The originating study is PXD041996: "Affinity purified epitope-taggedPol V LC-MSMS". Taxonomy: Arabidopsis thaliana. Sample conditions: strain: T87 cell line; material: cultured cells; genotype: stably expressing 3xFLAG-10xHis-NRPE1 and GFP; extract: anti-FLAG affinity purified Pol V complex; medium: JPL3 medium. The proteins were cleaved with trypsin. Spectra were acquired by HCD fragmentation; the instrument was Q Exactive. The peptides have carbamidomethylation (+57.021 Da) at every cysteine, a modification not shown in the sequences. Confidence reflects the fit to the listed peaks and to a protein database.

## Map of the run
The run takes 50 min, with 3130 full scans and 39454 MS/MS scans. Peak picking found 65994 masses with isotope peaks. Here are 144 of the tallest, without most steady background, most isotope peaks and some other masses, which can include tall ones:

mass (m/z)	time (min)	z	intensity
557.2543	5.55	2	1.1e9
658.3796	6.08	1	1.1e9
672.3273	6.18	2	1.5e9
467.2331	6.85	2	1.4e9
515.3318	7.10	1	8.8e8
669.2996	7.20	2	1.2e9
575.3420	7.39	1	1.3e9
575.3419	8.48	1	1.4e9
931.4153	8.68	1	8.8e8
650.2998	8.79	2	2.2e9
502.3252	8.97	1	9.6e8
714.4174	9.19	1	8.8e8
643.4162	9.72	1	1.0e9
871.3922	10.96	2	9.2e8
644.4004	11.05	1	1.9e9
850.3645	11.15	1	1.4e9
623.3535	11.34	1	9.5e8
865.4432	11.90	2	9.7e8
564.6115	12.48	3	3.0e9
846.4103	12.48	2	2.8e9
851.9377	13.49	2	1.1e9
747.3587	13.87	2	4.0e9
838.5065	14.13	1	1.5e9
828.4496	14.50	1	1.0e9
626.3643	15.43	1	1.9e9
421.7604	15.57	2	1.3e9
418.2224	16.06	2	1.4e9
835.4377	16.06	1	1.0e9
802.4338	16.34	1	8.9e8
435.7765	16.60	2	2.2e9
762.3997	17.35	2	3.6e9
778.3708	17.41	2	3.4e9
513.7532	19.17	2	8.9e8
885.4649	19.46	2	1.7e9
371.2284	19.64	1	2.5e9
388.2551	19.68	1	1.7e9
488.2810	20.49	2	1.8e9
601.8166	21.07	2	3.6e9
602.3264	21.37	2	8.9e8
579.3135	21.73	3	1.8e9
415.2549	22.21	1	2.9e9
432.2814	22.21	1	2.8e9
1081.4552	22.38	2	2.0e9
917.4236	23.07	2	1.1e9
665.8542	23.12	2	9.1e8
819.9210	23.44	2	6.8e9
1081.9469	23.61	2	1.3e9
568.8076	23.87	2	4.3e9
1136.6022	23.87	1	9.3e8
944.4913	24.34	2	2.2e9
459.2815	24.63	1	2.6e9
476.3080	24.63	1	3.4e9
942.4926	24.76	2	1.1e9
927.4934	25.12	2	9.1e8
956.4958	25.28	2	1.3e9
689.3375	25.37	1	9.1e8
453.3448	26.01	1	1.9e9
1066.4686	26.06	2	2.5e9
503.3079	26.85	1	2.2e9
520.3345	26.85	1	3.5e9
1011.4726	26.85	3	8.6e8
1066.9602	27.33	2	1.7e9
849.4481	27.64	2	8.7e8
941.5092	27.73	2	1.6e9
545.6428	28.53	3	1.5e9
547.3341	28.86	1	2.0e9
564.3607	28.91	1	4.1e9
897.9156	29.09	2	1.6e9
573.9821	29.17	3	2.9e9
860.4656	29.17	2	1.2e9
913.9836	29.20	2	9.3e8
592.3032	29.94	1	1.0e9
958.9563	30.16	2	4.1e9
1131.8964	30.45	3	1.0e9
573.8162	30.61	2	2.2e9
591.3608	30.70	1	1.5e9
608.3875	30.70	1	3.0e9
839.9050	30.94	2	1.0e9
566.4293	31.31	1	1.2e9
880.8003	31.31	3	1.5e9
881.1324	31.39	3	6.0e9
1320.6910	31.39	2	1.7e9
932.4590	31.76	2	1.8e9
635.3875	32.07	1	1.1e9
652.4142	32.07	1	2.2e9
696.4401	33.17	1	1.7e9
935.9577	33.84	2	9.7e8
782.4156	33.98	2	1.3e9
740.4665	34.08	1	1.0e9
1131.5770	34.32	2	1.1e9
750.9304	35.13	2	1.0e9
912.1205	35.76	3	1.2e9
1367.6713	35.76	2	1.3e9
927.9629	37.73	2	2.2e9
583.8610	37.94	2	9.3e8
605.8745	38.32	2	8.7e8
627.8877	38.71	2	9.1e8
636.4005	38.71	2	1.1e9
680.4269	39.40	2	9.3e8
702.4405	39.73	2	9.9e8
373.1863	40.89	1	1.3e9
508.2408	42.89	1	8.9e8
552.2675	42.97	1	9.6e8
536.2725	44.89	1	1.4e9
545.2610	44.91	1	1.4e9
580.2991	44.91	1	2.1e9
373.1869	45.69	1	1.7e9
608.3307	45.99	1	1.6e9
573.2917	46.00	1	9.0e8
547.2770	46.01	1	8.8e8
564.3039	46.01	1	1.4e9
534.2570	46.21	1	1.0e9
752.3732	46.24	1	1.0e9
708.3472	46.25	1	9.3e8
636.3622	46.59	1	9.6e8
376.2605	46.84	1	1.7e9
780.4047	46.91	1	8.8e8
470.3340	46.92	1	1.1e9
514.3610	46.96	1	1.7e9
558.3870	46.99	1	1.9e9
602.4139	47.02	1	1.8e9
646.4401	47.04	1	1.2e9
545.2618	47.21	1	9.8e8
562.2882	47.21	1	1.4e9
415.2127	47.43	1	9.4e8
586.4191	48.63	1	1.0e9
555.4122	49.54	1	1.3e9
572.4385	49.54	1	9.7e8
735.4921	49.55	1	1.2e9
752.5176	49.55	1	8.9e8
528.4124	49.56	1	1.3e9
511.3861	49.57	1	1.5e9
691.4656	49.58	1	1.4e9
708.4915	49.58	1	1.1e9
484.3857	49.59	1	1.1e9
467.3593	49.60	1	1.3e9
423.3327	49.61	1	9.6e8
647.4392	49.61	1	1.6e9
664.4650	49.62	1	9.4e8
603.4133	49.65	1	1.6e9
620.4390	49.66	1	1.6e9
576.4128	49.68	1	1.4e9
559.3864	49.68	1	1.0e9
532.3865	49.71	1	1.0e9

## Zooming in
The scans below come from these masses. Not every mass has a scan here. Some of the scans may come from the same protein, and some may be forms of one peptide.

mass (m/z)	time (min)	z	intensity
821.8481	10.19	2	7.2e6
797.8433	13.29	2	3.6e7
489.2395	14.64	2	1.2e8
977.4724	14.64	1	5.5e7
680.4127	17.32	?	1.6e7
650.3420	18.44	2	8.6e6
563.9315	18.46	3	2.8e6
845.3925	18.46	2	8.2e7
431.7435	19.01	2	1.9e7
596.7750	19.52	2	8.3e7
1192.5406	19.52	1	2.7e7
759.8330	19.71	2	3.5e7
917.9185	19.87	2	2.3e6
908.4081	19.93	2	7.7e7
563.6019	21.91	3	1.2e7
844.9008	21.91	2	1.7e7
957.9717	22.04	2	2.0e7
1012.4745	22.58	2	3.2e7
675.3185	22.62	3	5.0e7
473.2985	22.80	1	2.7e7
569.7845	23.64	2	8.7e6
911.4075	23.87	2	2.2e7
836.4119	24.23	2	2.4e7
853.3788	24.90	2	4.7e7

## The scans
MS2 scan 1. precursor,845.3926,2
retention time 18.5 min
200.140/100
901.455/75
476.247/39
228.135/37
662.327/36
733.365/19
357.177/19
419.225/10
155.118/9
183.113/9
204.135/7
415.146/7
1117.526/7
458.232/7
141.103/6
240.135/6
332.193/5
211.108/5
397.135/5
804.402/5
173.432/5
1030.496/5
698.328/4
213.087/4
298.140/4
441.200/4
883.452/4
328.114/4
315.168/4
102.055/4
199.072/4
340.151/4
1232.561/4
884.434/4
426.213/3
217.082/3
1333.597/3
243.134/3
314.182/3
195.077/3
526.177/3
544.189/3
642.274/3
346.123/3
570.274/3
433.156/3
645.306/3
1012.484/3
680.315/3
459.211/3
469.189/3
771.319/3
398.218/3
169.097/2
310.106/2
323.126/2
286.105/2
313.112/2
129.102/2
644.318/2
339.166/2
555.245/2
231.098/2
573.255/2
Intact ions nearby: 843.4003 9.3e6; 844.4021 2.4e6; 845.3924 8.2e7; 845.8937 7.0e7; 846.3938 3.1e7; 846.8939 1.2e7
What it could be:
  NIETDSEPAAWGSQGK (almost certain)
Protein: DNA-directed RNA polymerase V subunit 1 (NRPE1, Q5D869)
What each peak is: 200.140 -> a(2), 901.455 -> y(9), 476.247 -> y(5), 228.135 -> b(2), 662.327 -> y(6), 733.365 -> y(7), 357.177 -> b(3), 419.225 -> y(4), 204.135 -> y(2), 1117.526 -> y(11), 141.103 -> int PA-CO, 240.135 -> int PAA, 332.193 -> y(3), 211.108 -> b(2)-NH3, 804.402 -> y(8), 1030.496 -> y(10), 213.087 -> int ET-H2O, 298.140 -> int EPA, 441.200 -> b(4)-NH3, 883.452 -> y(9)-H2O, 328.114 -> int ETD-H2O, 315.168 -> y(3)-NH3, 102.055 -> imm. E, 199.072 -> int TD-H2O, 340.151 -> b(3)-NH3, 1232.561 -> y(12), 884.434 -> y(9)-NH3, 426.213 -> int PAAW, 217.082 -> int TD, 1333.597 -> y(13), 243.134 -> int IE, 314.182 -> y(3)-H2O, 642.274 -> b(6)-H2O, 346.123 -> int ETD, 433.156 -> int ETDS, 645.306 -> y(6)-NH3, 1012.484 -> y(10)-H2O, 459.211 -> int IETD, 771.319 -> b(7)-H2O, 169.097 -> int PA, 129.102 -> y(1)-H2O, 644.318 -> y(6)-H2O, 339.166 -> b(3)-H2O, 555.245 -> b(5)-H2O, 231.098 -> int ET, 573.255 -> b(5)

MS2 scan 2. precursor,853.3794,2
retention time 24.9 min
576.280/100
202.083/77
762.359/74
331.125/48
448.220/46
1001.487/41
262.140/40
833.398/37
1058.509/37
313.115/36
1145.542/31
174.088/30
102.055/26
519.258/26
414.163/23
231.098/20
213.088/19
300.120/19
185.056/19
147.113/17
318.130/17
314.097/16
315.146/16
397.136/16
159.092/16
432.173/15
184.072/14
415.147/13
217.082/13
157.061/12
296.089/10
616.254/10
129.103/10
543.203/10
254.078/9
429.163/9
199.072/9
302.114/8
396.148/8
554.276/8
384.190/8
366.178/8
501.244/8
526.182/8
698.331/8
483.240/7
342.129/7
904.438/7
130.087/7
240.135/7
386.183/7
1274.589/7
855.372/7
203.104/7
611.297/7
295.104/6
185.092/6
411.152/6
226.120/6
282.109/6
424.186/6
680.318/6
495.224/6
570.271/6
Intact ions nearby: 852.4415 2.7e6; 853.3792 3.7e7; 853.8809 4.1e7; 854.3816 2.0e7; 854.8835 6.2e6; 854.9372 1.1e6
What it could be:
  NSETESGPAAWGAWDK (almost certain)
Protein: DNA-directed RNA polymerase V subunit 1 (NRPE1, Q5D869)
What each peak is: 576.280 -> y(5), 202.083 -> b(2), 762.359 -> y(6), 331.125 -> b(3), 448.220 -> y(3), 1001.487 -> y(9), 262.140 -> y(2), 833.398 -> y(7), 1058.509 -> y(10), 313.115 -> b(3)-H2O, 1145.542 -> y(11), 174.088 -> a(2), 102.055 -> imm. E, 519.258 -> y(4), 414.163 -> b(4)-H2O, 231.098 -> int ET, 213.088 -> int ET-H2O, 300.120 -> int SET-H2O, 185.056 -> b(2)-NH3, 147.113 -> y(1), 318.130 -> int SET, 314.097 -> b(3)-NH3, 315.146 -> int AWG, 159.092 -> imm. W, 432.173 -> b(4), 184.072 -> b(2)-H2O, 415.147 -> b(4)-NH3, 217.082 -> int SE, 129.103 -> y(1)-H2O, 543.203 -> b(5)-H2O, 199.072 -> int SE-H2O, 302.114 -> int WD, 554.276 -> int PAAWGA, 501.244 -> y(9)^2, 483.240 -> int PAAWG, 904.438 -> y(8), 130.087 -> y(1)-NH3, 240.135 -> int PAA, 386.183 -> int AAWG, 1274.589 -> y(12), 203.104 -> int ET-CO, 226.120 -> int GPA

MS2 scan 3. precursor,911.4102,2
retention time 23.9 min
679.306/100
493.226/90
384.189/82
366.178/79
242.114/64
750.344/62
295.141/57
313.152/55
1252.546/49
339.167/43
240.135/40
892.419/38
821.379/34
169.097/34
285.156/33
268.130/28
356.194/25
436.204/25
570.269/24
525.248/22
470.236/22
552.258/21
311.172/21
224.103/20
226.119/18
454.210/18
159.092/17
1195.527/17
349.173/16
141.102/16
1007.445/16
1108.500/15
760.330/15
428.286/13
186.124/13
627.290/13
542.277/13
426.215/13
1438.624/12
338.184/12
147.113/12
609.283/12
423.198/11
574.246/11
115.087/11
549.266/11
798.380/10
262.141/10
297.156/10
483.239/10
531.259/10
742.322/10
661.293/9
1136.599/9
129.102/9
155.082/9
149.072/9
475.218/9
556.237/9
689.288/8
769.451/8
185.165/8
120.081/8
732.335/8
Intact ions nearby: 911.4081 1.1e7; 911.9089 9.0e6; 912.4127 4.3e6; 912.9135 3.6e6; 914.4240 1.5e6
What it could be:
  SGPAAWGSTDAAAWGSSDK (almost certain)
Protein: DNA-directed RNA polymerase V subunit 1 (NRPE1, Q5D869)
What each peak is: 679.306 -> y(6), 493.226 -> y(5), 384.189 -> b(5), 366.178 -> b(5)-H2O, 242.114 -> b(3), 750.344 -> y(7), 295.141 -> b(4)-H2O, 313.152 -> b(4), 1252.546 -> y(13), 240.135 -> int PAA, 892.419 -> y(9), 821.379 -> y(8), 169.097 -> int PA, 285.156 -> a(4), 356.194 -> a(5), 436.204 -> y(4), 570.269 -> b(6), 552.258 -> b(6)-H2O, 224.103 -> b(3)-H2O, 226.119 -> int GPA, 159.092 -> imm. W, 1195.527 -> y(12), 349.173 -> y(3), 141.102 -> int PA-CO, 1007.445 -> y(10), 1108.500 -> y(11), 627.290 -> b(7), 542.277 -> a(6), 426.215 -> int PAAW, 1438.624 -> y(14), 147.113 -> y(1), 609.283 -> b(7)-H2O, 262.141 -> y(2), 297.156 -> int GPAA, 483.239 -> int PAAWG, 661.293 -> y(6)-H2O, 129.102 -> y(1)-H2O, 155.082 -> int GP, 475.218 -> y(5)-H2O, 732.335 -> y(7)-H2O

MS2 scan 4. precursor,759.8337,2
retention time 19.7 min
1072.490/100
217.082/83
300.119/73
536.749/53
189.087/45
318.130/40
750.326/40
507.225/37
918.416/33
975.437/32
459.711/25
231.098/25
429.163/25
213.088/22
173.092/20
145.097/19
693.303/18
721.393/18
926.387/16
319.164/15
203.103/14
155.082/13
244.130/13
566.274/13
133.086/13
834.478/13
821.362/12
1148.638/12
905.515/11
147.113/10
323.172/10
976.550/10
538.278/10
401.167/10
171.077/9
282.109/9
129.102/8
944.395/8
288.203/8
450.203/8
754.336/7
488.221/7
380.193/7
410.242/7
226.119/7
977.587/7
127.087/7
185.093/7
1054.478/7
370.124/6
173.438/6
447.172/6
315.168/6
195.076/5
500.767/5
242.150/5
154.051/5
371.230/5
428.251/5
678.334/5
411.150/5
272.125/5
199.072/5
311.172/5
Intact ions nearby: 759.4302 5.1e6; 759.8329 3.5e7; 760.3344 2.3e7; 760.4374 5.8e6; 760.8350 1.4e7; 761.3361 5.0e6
What it could be:
  SETEPGPAGWGMGDK (almost certain)
Protein: DNA-directed RNA polymerase V subunit 1 (NRPE1, Q5D869)
What each peak is: 1072.490 -> y(11), 217.082 -> b(2), 300.119 -> b(3)-H2O, 536.749 -> y(11)^2, 189.087 -> a(2), 318.130 -> b(3), 750.326 -> y(7), 507.225 -> y(5), 918.416 -> y(9), 975.437 -> y(10), 459.711 -> y(9)^2, 231.098 -> int ET, 429.163 -> b(4)-H2O, 213.088 -> int ET-H2O, 693.303 -> y(6), 319.164 -> y(3), 203.103 -> int ET-CO, 155.082 -> int PG, 244.130 -> y(2)-H2O, 566.274 -> int PGPAGW, 821.362 -> y(8), 147.113 -> y(1), 323.172 -> int PGPA, 129.102 -> y(1)-H2O, 450.203 -> y(4), 488.221 -> y(10)^2, 380.193 -> int PGPAG, 226.119 -> int GPA, 127.087 -> int PG-CO, 1054.478 -> y(11)-H2O, 447.172 -> b(4), 199.072 -> b(2)-H2O

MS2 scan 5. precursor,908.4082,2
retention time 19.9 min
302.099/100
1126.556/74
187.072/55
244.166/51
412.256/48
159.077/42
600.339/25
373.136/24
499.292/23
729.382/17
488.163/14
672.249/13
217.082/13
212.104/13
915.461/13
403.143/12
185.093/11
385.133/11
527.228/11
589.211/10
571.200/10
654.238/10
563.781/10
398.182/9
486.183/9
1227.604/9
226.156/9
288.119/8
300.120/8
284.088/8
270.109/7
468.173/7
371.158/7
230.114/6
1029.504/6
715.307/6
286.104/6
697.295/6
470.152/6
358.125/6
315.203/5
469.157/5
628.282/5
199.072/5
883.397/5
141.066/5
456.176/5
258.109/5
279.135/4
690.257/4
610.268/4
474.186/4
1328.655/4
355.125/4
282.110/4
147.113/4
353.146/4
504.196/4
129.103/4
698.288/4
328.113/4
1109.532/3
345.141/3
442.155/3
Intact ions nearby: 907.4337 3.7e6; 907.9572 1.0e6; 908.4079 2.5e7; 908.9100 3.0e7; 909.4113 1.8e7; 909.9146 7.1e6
What it could be:
  DADADTTPNWETSPAPK (almost certain)
Protein: DNA-directed RNA polymerase V subunit 1 (NRPE1, Q5D869)
What each peak is: 302.099 -> b(3), 1126.556 -> y(10), 187.072 -> b(2), 244.166 -> y(2), 412.256 -> y(4), 159.077 -> a(2), 600.339 -> y(6), 373.136 -> b(4), 499.292 -> y(5), 729.382 -> y(7), 488.163 -> b(5), 672.249 -> b(7)-H2O, 217.082 -> int DT, 212.104 -> int PN, 915.461 -> y(8), 185.093 -> int SP, 527.228 -> int PNWE, 589.211 -> b(6), 571.200 -> b(6)-H2O, 563.781 -> y(10)^2, 398.182 -> int PNW, 1227.604 -> y(11), 226.156 -> y(2)-H2O, 288.119 -> int ADT, 284.088 -> b(3)-H2O, 270.109 -> int ADT-H2O, 1029.504 -> y(9), 715.307 -> int PNWETS, 470.152 -> b(5)-H2O, 315.203 -> y(3), 199.072 -> int DT-H2O, 258.109 -> int ADA, 690.257 -> b(7), 1328.655 -> y(12), 355.125 -> b(4)-H2O, 147.113 -> y(1), 129.103 -> y(1)-H2O, 1109.532 -> y(10)-NH3, 345.141 -> a(4)

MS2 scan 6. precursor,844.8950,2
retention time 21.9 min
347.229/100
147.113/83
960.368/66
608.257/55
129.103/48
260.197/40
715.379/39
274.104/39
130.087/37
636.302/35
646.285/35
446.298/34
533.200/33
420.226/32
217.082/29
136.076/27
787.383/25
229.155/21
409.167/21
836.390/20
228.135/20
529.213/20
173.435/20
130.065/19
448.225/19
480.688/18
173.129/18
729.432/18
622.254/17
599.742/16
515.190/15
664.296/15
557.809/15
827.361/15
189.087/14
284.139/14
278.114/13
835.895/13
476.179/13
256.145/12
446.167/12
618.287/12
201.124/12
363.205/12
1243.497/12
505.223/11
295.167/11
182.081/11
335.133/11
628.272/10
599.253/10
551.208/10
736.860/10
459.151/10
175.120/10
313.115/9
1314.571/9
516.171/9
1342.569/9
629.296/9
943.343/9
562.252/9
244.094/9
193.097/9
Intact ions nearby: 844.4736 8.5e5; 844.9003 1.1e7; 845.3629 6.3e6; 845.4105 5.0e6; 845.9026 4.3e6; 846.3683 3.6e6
What it could be:
  DTNEDDRNPWVSLK (highly likely)
Protein: DNA-directed RNA polymerase V subunit 1 (NRPE1, Q5D869)
What each peak is: 347.229 -> y(3), 147.113 -> y(1), 960.368 -> b(8), 129.103 -> y(1)-H2O, 260.197 -> y(2), 130.087 -> y(1)-NH3, 446.298 -> y(4), 217.082 -> b(2), 787.383 -> y(13)^2, 836.390 -> precursor-NH3^2, 529.213 -> b(9)^2, 480.688 -> b(8)^2, 173.129 -> int SL-CO, 729.432 -> y(6), 622.254 -> b(10)^2, 557.809 -> y(9)^2, 189.087 -> a(2), 284.139 -> int PW, 835.895 -> precursor-H2O^2, 256.145 -> int PW-CO, 201.124 -> int SL, 1243.497 -> b(10), 736.860 -> y(12)^2, 313.115 -> b(3)-H2O, 1314.571 -> a(11), 1342.569 -> b(11), 943.343 -> b(8)-NH3, 244.094 -> int NE

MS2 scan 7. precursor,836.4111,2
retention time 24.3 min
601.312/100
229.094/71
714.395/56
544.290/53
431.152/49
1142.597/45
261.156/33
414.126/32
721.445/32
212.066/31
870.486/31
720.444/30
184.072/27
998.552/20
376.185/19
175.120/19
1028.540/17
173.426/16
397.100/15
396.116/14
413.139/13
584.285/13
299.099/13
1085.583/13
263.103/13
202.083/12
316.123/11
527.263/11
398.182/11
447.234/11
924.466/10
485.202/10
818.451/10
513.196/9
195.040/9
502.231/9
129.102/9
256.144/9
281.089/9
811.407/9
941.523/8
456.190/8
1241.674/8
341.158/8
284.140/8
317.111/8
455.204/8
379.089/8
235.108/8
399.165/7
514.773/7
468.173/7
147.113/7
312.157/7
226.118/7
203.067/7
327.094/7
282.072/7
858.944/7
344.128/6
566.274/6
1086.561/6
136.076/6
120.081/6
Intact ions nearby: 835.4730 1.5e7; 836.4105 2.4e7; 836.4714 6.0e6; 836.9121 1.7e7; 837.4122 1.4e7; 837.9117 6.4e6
What it could be:
  NNSDVGSGAGVLGPWNK (almost certain)
Protein: DNA-directed RNA polymerase V subunit 1 (NRPE1, Q5D869)
What each peak is: 601.312 -> y(5), 229.094 -> b(2), 714.395 -> y(6), 544.290 -> y(4), 431.152 -> b(4), 1142.597 -> y(12), 261.156 -> y(2), 414.126 -> b(4)-NH3, 212.066 -> b(2)-NH3, 870.486 -> y(8), 184.072 -> int NS-H2O, 998.552 -> y(10), 413.139 -> b(4)-H2O, 584.285 -> y(5)-NH3, 299.099 -> b(3)-NH3, 1085.583 -> y(11), 202.083 -> int NS, 316.123 -> b(3), 527.263 -> y(4)-NH3, 398.182 -> int PWN, 447.234 -> y(3), 513.196 -> b(5)-NH3, 129.102 -> y(1)-H2O, 256.144 -> int PW-CO, 941.523 -> y(9), 1241.674 -> y(13), 284.140 -> int PW, 317.111 -> int NSD, 455.204 -> int GPWN, 147.113 -> y(1), 203.067 -> int SD

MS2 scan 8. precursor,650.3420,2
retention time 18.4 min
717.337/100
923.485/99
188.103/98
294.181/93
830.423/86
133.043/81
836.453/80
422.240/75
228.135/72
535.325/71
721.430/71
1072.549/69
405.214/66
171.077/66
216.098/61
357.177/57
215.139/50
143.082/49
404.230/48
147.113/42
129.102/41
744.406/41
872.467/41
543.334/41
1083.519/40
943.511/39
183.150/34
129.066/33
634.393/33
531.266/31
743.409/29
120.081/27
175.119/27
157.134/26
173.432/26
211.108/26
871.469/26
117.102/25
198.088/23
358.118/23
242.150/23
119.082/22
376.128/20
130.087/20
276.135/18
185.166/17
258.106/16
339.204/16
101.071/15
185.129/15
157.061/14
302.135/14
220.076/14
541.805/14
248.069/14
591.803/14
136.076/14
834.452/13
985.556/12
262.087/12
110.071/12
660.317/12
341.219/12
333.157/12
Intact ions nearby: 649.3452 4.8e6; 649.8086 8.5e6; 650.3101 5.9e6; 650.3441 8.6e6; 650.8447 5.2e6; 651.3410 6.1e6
What it could be:
  VQEIIGECPVR (about even)
  VQELIGECPVR (about even)
Leucine and isoleucine cannot be told apart here.
Protein: UDP-glycosyltransferase 88A1 (UGT88A1, Q9LK73)
What each peak is for the leading candidate: 717.337 -> y(6), 830.423 -> y(7), 133.043 -> imm. C(cam), 228.135 -> b(2), 1072.549 -> y(9), 357.177 -> b(3), 943.511 -> y(8), 531.266 -> y(4), 175.119 -> y(1), 211.108 -> b(2)-NH3, 101.071 -> imm. Q, 591.803 -> y(10)-H2O^2, 660.317 -> y(5)

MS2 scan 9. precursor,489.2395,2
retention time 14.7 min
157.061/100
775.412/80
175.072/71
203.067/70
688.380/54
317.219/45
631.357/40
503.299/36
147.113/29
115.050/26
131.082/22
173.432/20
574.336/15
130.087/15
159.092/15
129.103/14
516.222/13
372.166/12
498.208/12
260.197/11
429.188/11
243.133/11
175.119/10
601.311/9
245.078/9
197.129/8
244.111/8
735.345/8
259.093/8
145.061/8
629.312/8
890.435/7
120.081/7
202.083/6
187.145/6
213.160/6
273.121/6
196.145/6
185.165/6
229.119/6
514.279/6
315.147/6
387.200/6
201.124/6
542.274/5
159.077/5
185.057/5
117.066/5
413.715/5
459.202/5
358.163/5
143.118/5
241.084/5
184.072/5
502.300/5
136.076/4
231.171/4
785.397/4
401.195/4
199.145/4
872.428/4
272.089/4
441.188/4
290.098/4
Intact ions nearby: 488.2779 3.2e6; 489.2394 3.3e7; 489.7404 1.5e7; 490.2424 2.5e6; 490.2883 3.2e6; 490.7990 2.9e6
What it could be:
  SDSGGAWGIK (almost certain)
Protein: DNA-directed RNA polymerase V subunit 1 (NRPE1, Q5D869)
What each peak is: 775.412 -> y(8), 175.072 -> a(2), 203.067 -> b(2), 688.380 -> y(7), 317.219 -> y(3), 631.357 -> y(6), 503.299 -> y(4), 147.113 -> y(1), 115.050 -> int GG, 574.336 -> y(5), 130.087 -> y(1)-NH3, 159.092 -> imm. W, 129.103 -> y(1)-H2O, 372.166 -> int GGAW, 260.197 -> y(2), 145.061 -> int SG, 890.435 -> y(9), 202.083 -> int SGG, 273.121 -> int SGGA, 315.147 -> int GAW, 185.057 -> b(2)-H2O, 117.066 -> int SG-CO, 184.072 -> int SGG-H2O, 872.428 -> y(9)-H2O, 272.089 -> b(3)-H2O, 290.098 -> b(3)

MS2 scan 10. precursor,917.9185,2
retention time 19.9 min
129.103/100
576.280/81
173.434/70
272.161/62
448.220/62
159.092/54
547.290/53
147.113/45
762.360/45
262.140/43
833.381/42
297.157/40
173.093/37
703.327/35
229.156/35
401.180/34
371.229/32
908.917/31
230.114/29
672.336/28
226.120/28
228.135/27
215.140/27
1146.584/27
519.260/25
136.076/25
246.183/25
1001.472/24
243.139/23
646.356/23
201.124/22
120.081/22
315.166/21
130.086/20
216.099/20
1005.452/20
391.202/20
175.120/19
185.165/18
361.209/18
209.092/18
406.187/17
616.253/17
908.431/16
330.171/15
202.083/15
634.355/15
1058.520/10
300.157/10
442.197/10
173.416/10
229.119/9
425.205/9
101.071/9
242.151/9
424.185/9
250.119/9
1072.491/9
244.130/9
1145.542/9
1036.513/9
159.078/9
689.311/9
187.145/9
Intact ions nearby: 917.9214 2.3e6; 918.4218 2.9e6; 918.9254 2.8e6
What it could be:
  KNSETESGPAAWGAWDK selected as M+1 (about even)
  KN(+0.98)SETESGPAAWGAWDK (about even)
The extra dalton could be deamidation or an isotope peak.
Protein: DNA-directed RNA polymerase V subunit 1 (NRPE1, Q5D869)
What each peak is for the leading candidate: 129.103 -> y(1)-H2O, 576.280 -> y(5), 448.220 -> y(3), 159.092 -> imm. W, 147.113 -> y(1), 762.360 -> y(6), 262.140 -> y(2), 297.157 -> int GPAA, 908.917 -> precursor-NH3^2, 226.120 -> b(2)-NH3, 519.260 -> y(4), 130.086 -> y(1)-NH3, 908.431 -> precursor-H2O^2, 1058.520 -> y(10), 442.197 -> b(4)-NH3, 1072.491 -> b(11), 244.130 -> y(2)-H2O, 1145.542 -> y(11), 689.311 -> b(6)

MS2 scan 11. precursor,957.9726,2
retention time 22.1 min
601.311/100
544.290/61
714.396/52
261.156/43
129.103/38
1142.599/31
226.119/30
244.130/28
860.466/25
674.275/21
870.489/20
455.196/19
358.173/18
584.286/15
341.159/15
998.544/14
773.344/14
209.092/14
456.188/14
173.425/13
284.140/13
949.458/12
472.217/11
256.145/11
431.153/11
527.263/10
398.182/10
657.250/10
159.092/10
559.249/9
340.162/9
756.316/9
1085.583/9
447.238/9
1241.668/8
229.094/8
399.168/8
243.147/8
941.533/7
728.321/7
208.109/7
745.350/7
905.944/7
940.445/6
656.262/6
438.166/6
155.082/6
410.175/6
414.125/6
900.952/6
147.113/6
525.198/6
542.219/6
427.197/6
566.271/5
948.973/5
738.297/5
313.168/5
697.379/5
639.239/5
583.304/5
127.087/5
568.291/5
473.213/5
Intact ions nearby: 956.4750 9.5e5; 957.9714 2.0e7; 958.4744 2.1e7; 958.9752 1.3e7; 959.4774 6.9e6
Relative to scan 7, the neutral mass is about 243.12 Da heavier. The peaks in common include that scan's y(4), y(5), y(6), y(8), y(10), y(11), y(12) and y(13). Shifted by that mass: that scan's b(2) to 472.217 (b(4) here), b(3) to 559.249 (b(5) here), b(4) to 674.275 (b(6) here).
What it could be:
  DKNNSDVGSGAGVLGPWNK (almost certain)
Protein: DNA-directed RNA polymerase V subunit 1 (NRPE1, Q5D869)
What each peak is: 601.311 -> y(5), 544.290 -> y(4), 714.396 -> y(6), 261.156 -> y(2), 129.103 -> y(1)-H2O, 1142.599 -> y(12), 226.119 -> b(2)-H2O, 244.130 -> b(2), 674.275 -> b(6), 870.489 -> y(8), 358.173 -> b(3), 584.286 -> y(5)-NH3, 998.544 -> y(10), 773.344 -> b(7), 284.140 -> int PW, 949.458 -> precursor-NH3^2, 472.217 -> b(4), 256.145 -> int PW-CO, 431.153 -> int NNSD, 527.263 -> y(4)-NH3, 398.182 -> int PWN, 657.250 -> b(6)-NH3, 159.092 -> imm. W, 559.249 -> b(5), 340.162 -> b(3)-H2O, 756.316 -> b(7)-NH3, 1085.583 -> y(11), 447.238 -> y(3), 1241.668 -> y(13), 229.094 -> int NN, 243.147 -> y(2)-H2O, 745.350 -> a(7), 656.262 -> b(6)-H2O, 155.082 -> int GP, 147.113 -> y(1), 542.219 -> b(5)-NH3, 948.973 -> precursor-H2O^2, 127.087 -> int GP-CO

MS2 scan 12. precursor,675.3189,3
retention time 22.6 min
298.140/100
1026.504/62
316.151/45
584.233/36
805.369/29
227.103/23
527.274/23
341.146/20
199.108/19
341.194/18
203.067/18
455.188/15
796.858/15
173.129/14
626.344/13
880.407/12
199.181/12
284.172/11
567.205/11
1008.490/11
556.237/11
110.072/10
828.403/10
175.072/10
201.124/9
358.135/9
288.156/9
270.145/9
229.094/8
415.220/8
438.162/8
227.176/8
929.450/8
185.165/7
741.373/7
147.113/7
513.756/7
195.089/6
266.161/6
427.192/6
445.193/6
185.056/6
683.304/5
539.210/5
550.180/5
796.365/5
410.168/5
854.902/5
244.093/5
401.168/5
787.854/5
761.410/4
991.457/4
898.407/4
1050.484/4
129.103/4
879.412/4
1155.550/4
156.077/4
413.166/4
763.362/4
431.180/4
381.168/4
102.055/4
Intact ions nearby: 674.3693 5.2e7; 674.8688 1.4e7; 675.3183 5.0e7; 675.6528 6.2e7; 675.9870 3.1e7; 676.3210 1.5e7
What it could be:
  DSIVPENNEPTSDVWGHK (almost certain)
Protein: DNA-directed RNA polymerase V subunit 1 (NRPE1, Q5D869)
What each peak is: 298.140 -> b(3)-H2O, 1026.504 -> y(9), 316.151 -> b(3), 584.233 -> int PENNE, 805.369 -> y(14)^2, 227.103 -> int PE, 527.274 -> y(4), 341.146 -> int PEN, 199.108 -> int PT, 341.194 -> y(3), 203.067 -> b(2), 455.188 -> int PENN, 796.858 -> y(14)-NH3^2, 173.129 -> int SI-CO, 626.344 -> y(5), 284.172 -> y(2), 1008.490 -> y(9)-H2O, 110.072 -> imm. H, 828.403 -> y(7), 175.072 -> a(2), 201.124 -> int SI, 358.135 -> int ENN, 288.156 -> a(3), 229.094 -> int NN, 415.220 -> b(4), 929.450 -> y(8), 741.373 -> y(6), 147.113 -> y(1), 513.756 -> y(9)^2, 195.089 -> int GH, 266.161 -> y(2)-H2O, 185.056 -> b(2)-H2O, 796.365 -> y(14)-H2O^2, 854.902 -> y(15)^2, 244.093 -> int EN, 401.168 -> int PTSD, 129.103 -> y(1)-H2O, 1155.550 -> y(10), 381.168 -> int WGH, 102.055 -> imm. E

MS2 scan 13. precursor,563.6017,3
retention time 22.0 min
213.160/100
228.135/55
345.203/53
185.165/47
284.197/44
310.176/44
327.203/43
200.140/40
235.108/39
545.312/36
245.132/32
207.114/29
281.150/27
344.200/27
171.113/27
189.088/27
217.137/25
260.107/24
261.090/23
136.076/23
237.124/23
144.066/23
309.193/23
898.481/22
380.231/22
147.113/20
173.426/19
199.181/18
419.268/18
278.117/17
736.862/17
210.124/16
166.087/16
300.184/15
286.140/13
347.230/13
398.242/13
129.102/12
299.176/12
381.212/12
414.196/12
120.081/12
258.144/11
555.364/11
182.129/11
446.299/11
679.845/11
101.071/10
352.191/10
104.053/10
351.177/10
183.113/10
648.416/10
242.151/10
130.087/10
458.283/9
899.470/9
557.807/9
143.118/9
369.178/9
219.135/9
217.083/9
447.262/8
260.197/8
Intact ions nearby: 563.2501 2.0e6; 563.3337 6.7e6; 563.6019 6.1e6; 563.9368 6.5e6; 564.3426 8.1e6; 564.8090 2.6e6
The same neutral mass as scan 6, at another charge and at about the same time. Shared peaks include that scan's b(2), y(1), y(2), y(3), y(4), y(9)^2 and y(12)^2.
What it could be:
  DTNEDDRNPWVSLK (highly likely)
Protein: DNA-directed RNA polymerase V subunit 1 (NRPE1, Q5D869)
What each peak is: 189.088 -> a(2), 147.113 -> y(1), 736.862 -> y(12)^2, 347.230 -> y(3), 129.102 -> y(1)-H2O, 446.299 -> y(4), 679.845 -> y(11)^2, 130.087 -> y(1)-NH3, 557.807 -> y(9)^2, 217.083 -> b(2), 260.197 -> y(2)

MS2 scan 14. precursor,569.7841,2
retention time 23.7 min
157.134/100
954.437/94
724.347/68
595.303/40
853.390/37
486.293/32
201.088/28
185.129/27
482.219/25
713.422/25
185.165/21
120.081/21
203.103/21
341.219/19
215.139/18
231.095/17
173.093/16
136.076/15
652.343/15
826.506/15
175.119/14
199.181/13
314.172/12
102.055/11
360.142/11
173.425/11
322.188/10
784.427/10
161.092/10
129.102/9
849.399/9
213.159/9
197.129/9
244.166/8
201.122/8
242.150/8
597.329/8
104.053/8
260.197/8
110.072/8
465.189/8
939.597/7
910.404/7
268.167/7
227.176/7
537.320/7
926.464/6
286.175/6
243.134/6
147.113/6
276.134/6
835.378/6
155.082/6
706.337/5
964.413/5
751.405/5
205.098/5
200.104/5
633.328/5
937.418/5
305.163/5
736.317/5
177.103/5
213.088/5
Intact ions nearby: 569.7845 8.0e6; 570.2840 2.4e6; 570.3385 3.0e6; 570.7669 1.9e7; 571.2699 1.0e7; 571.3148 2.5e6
What it could be:
  AITEELCFR (almost certain)
Protein: UDP-glycosyltransferase 88A1 (UGT88A1, Q9LK73)
What each peak is: 157.134 -> a(2), 954.437 -> y(7), 724.347 -> y(5), 595.303 -> y(4), 853.390 -> y(6), 185.129 -> b(2), 482.219 -> y(3), 120.081 -> imm. F, 215.139 -> int IT, 175.119 -> y(1), 102.055 -> imm. E, 360.142 -> int TEE, 322.188 -> y(2), 197.129 -> int IT-H2O, 465.189 -> y(3)-NH3, 268.167 -> b(3)-H2O, 286.175 -> b(3), 243.134 -> int EL, 835.378 -> y(6)-H2O, 706.337 -> y(5)-H2O, 937.418 -> y(7)-NH3, 305.163 -> y(2)-NH3

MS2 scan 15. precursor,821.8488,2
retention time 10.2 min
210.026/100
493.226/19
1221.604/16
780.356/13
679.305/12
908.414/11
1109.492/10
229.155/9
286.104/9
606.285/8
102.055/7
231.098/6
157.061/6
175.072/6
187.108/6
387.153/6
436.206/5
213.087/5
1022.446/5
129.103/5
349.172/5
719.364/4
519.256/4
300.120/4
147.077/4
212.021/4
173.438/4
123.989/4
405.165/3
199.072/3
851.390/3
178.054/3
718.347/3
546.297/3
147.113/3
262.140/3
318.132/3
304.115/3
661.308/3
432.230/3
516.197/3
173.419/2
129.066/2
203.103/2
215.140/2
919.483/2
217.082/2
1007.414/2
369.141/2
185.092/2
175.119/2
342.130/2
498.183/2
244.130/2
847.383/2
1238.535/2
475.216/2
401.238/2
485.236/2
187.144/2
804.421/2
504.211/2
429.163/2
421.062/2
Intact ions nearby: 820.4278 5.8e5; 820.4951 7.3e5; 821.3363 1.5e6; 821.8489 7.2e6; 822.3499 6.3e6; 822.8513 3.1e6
What it could be:
  SSETESNGATWGSSDK (almost certain)
Protein: DNA-directed RNA polymerase V subunit 1 (NRPE1, Q5D869)
What each peak is: 493.226 -> y(5), 780.356 -> y(7), 679.305 -> y(6), 908.414 -> y(9), 1109.492 -> y(11), 286.104 -> b(3)-H2O, 102.055 -> imm. E, 157.061 -> b(2)-H2O, 175.072 -> b(2), 387.153 -> b(4)-H2O, 436.206 -> y(4), 1022.446 -> y(10), 129.103 -> y(1)-H2O, 349.172 -> y(3), 300.120 -> int SET-H2O, 147.077 -> a(2), 405.165 -> b(4), 851.390 -> y(8), 147.113 -> y(1), 262.140 -> y(2), 318.132 -> int SET, 304.115 -> b(3), 516.197 -> b(5)-H2O, 244.130 -> y(2)-H2O, 1238.535 -> y(12), 475.216 -> y(5)-H2O

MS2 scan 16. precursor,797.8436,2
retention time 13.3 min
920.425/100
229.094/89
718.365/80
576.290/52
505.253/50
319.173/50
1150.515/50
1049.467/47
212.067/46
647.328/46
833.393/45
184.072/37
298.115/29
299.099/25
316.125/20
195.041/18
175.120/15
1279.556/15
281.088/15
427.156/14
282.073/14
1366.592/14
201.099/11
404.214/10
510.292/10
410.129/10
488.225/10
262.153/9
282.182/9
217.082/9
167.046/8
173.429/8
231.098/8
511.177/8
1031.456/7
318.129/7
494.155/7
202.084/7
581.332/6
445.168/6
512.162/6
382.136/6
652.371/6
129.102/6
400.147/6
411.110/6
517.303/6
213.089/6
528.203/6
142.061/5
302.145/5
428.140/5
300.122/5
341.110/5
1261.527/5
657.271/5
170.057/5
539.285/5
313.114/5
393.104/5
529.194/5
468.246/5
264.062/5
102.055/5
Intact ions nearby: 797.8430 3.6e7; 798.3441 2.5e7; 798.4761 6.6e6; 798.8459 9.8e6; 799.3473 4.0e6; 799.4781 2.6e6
What it could be:
  NNSETESDAAAWGSR (almost certain)
Protein: DNA-directed RNA polymerase V subunit 1 (NRPE1, Q5D869)
What each peak is: 920.425 -> y(9), 229.094 -> b(2), 718.365 -> y(7), 576.290 -> y(5), 505.253 -> y(4), 319.173 -> y(3), 1150.515 -> y(11), 1049.467 -> y(10), 212.067 -> b(2)-NH3, 647.328 -> y(6), 833.393 -> y(8), 184.072 -> int NS-H2O, 298.115 -> b(3)-H2O, 299.099 -> b(3)-NH3, 316.125 -> b(3), 175.120 -> y(1), 1279.556 -> y(12), 427.156 -> b(4)-H2O, 1366.592 -> y(13), 201.099 -> a(2), 488.225 -> y(4)-NH3, 262.153 -> y(2), 217.082 -> int SE, 231.098 -> int ET, 1031.456 -> y(10)-H2O, 318.129 -> int SET, 202.084 -> int NS, 445.168 -> b(4), 213.089 -> int ET-H2O, 528.203 -> b(5)-H2O, 302.145 -> y(3)-NH3, 428.140 -> b(4)-NH3, 300.122 -> int SET-H2O, 529.194 -> b(5)-NH3, 102.055 -> imm. E

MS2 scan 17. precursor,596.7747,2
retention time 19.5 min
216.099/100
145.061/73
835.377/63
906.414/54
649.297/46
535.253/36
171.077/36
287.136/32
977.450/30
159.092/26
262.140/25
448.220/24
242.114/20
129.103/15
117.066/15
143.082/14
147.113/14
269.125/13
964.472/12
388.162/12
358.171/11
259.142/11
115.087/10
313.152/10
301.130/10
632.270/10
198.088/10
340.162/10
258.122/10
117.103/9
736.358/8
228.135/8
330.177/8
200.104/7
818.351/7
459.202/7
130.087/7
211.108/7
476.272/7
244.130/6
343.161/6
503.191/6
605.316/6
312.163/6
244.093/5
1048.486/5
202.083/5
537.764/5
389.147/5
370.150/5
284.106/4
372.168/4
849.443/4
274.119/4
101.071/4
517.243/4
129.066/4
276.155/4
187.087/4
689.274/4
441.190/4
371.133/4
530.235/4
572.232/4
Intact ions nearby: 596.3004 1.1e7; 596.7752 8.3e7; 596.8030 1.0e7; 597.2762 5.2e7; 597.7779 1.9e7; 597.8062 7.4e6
What it could be:
  SGAAAWNSWDK (almost certain)
Protein: DNA-directed RNA polymerase V subunit 1 (NRPE1, Q5D869)
What each peak is: 216.099 -> b(3), 145.061 -> b(2), 835.377 -> y(6), 906.414 -> y(7), 649.297 -> y(5), 535.253 -> y(4), 287.136 -> b(4), 977.450 -> y(8), 159.092 -> imm. W, 262.140 -> y(2), 448.220 -> y(3), 129.103 -> y(1)-H2O, 117.066 -> a(2), 143.082 -> int AA, 147.113 -> y(1), 269.125 -> b(4)-H2O, 388.162 -> int WNS, 358.171 -> b(5), 259.142 -> a(4), 115.087 -> int AA-CO, 301.130 -> int WN, 632.270 -> y(5)-NH3, 198.088 -> b(3)-H2O, 340.162 -> b(5)-H2O, 258.122 -> int AW, 330.177 -> a(5), 200.104 -> int GAA, 818.351 -> y(6)-NH3, 459.202 -> int AWNS, 130.087 -> y(1)-NH3, 244.130 -> y(2)-H2O, 503.191 -> int NSWD, 1048.486 -> y(9), 202.083 -> int NS, 389.147 -> int SWD, 370.150 -> int WNS-H2O, 372.168 -> int AWN, 274.119 -> int SW, 101.071 -> int GA-CO, 517.243 -> y(4)-H2O, 129.066 -> int GA, 371.133 -> int SWD-H2O
Likely interfering peptide: VQDIMETVEK, 2+, precursor 596.30. Ions: 228.135 -> b(2), 276.155 -> y(2), 343.161 -> b(3), 476.272 -> y(4), 605.316 -> y(5), 736.358 -> y(6), 849.443 -> y(7), 964.472 -> y(8)

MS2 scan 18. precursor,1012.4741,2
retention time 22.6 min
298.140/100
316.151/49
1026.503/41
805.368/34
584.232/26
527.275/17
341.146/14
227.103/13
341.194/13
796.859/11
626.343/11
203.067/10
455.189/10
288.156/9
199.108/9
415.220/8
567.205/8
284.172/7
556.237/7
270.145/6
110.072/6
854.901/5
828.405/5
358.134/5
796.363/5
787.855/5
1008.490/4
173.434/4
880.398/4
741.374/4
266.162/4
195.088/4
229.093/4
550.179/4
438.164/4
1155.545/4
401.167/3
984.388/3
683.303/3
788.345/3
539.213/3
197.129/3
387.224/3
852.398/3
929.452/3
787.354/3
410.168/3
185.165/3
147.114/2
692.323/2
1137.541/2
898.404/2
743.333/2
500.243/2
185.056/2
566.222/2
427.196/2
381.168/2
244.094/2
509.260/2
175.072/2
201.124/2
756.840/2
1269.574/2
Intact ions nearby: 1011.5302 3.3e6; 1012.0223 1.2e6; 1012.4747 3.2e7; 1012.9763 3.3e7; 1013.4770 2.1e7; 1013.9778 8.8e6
Same neutral mass as scan 12, at another charge and at about the same time. The peaks in common include that scan's y(5), y(6), y(7), y(8), y(9), y(10), y(14)^2 and y(15)^2.
What it could be:
  DSIVPENNEPTSDVWGHK (almost certain)
Protein: DNA-directed RNA polymerase V subunit 1 (NRPE1, Q5D869)
What each peak is: 298.140 -> b(3)-H2O, 316.151 -> b(3), 1026.503 -> y(9), 805.368 -> y(14)^2, 584.232 -> int PENNE, 527.275 -> y(4), 341.146 -> int PEN, 227.103 -> int PE, 341.194 -> y(3), 796.859 -> y(14)-NH3^2, 626.343 -> y(5), 203.067 -> b(2), 455.189 -> int PENN, 288.156 -> a(3), 199.108 -> int PT, 415.220 -> b(4), 284.172 -> y(2), 110.072 -> imm. H, 854.901 -> y(15)^2, 828.405 -> y(7), 358.134 -> int ENN, 796.363 -> y(14)-H2O^2, 1008.490 -> y(9)-H2O, 741.374 -> y(6), 266.162 -> y(2)-H2O, 195.088 -> int GH, 229.093 -> int NN, 1155.545 -> y(10), 401.167 -> int PTSD, 197.129 -> int VP, 387.224 -> a(4), 929.452 -> y(8), 147.114 -> y(1), 692.323 -> y(12)^2, 1137.541 -> y(10)-H2O, 185.056 -> b(2)-H2O, 381.168 -> int WGH, 244.094 -> int EN, 509.260 -> y(4)-H2O, 175.072 -> a(2), 201.124 -> int SI, 756.840 -> y(13)^2

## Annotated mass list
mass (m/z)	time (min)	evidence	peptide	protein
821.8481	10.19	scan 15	SSETESNGATWGSSDK	NRPE1
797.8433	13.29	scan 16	NNSETESDAAAWGSR	NRPE1
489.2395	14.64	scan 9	SDSGGAWGIK	NRPE1
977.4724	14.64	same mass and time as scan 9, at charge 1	SDSGGAWGIK	NRPE1
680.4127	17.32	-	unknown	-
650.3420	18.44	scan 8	VQEIIGECPVR (I or L uncertain)	UGT88A1
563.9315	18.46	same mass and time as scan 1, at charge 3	NIETDSEPAAWGSQGK	NRPE1
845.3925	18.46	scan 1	NIETDSEPAAWGSQGK	NRPE1
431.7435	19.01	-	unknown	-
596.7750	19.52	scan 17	SGAAAWNSWDK	NRPE1
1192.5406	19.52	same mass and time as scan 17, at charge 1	SGAAAWNSWDK	NRPE1
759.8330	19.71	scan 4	SETEPGPAGWGMGDK	NRPE1
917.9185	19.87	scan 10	KNSETESGPAAWGAWDK selected as M+1 (uncertain)	NRPE1
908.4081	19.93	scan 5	DADADTTPNWETSPAPK	NRPE1
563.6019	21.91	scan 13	DTNEDDRNPWVSLK	NRPE1
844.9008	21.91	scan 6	DTNEDDRNPWVSLK	NRPE1
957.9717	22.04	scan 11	DKNNSDVGSGAGVLGPWNK	NRPE1
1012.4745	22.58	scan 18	DSIVPENNEPTSDVWGHK	NRPE1
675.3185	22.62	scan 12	DSIVPENNEPTSDVWGHK	NRPE1
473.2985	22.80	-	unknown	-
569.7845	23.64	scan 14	AITEELCFR	UGT88A1
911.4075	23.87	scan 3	SGPAAWGSTDAAAWGSSDK	NRPE1
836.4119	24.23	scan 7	NNSDVGSGAGVLGPWNK	NRPE1
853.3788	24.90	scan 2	NSETESGPAAWGAWDK	NRPE1

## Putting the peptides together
- Scans 1, 2, 3, 4, 5, 6, 7, 9, 10, 11, 12, 13, 15, 16, 17 and 18: 14 peptides of DNA-directed RNA polymerase V subunit 1 (NRPE1, Q5D869). These scans cover residues 1372-1381, 1384-1418, 1468-1486, 1488-1503, 1506-1516, 1518-1550, 1553-1567, 1591-1624 and 1652-1665 of its 1976 residues.
- Scans 8 and 14: 2 peptides of UDP-glycosyltransferase 88A1 (UGT88A1, Q9LK73). These scans cover residues 227-235 and 418-428 of its 462 residues.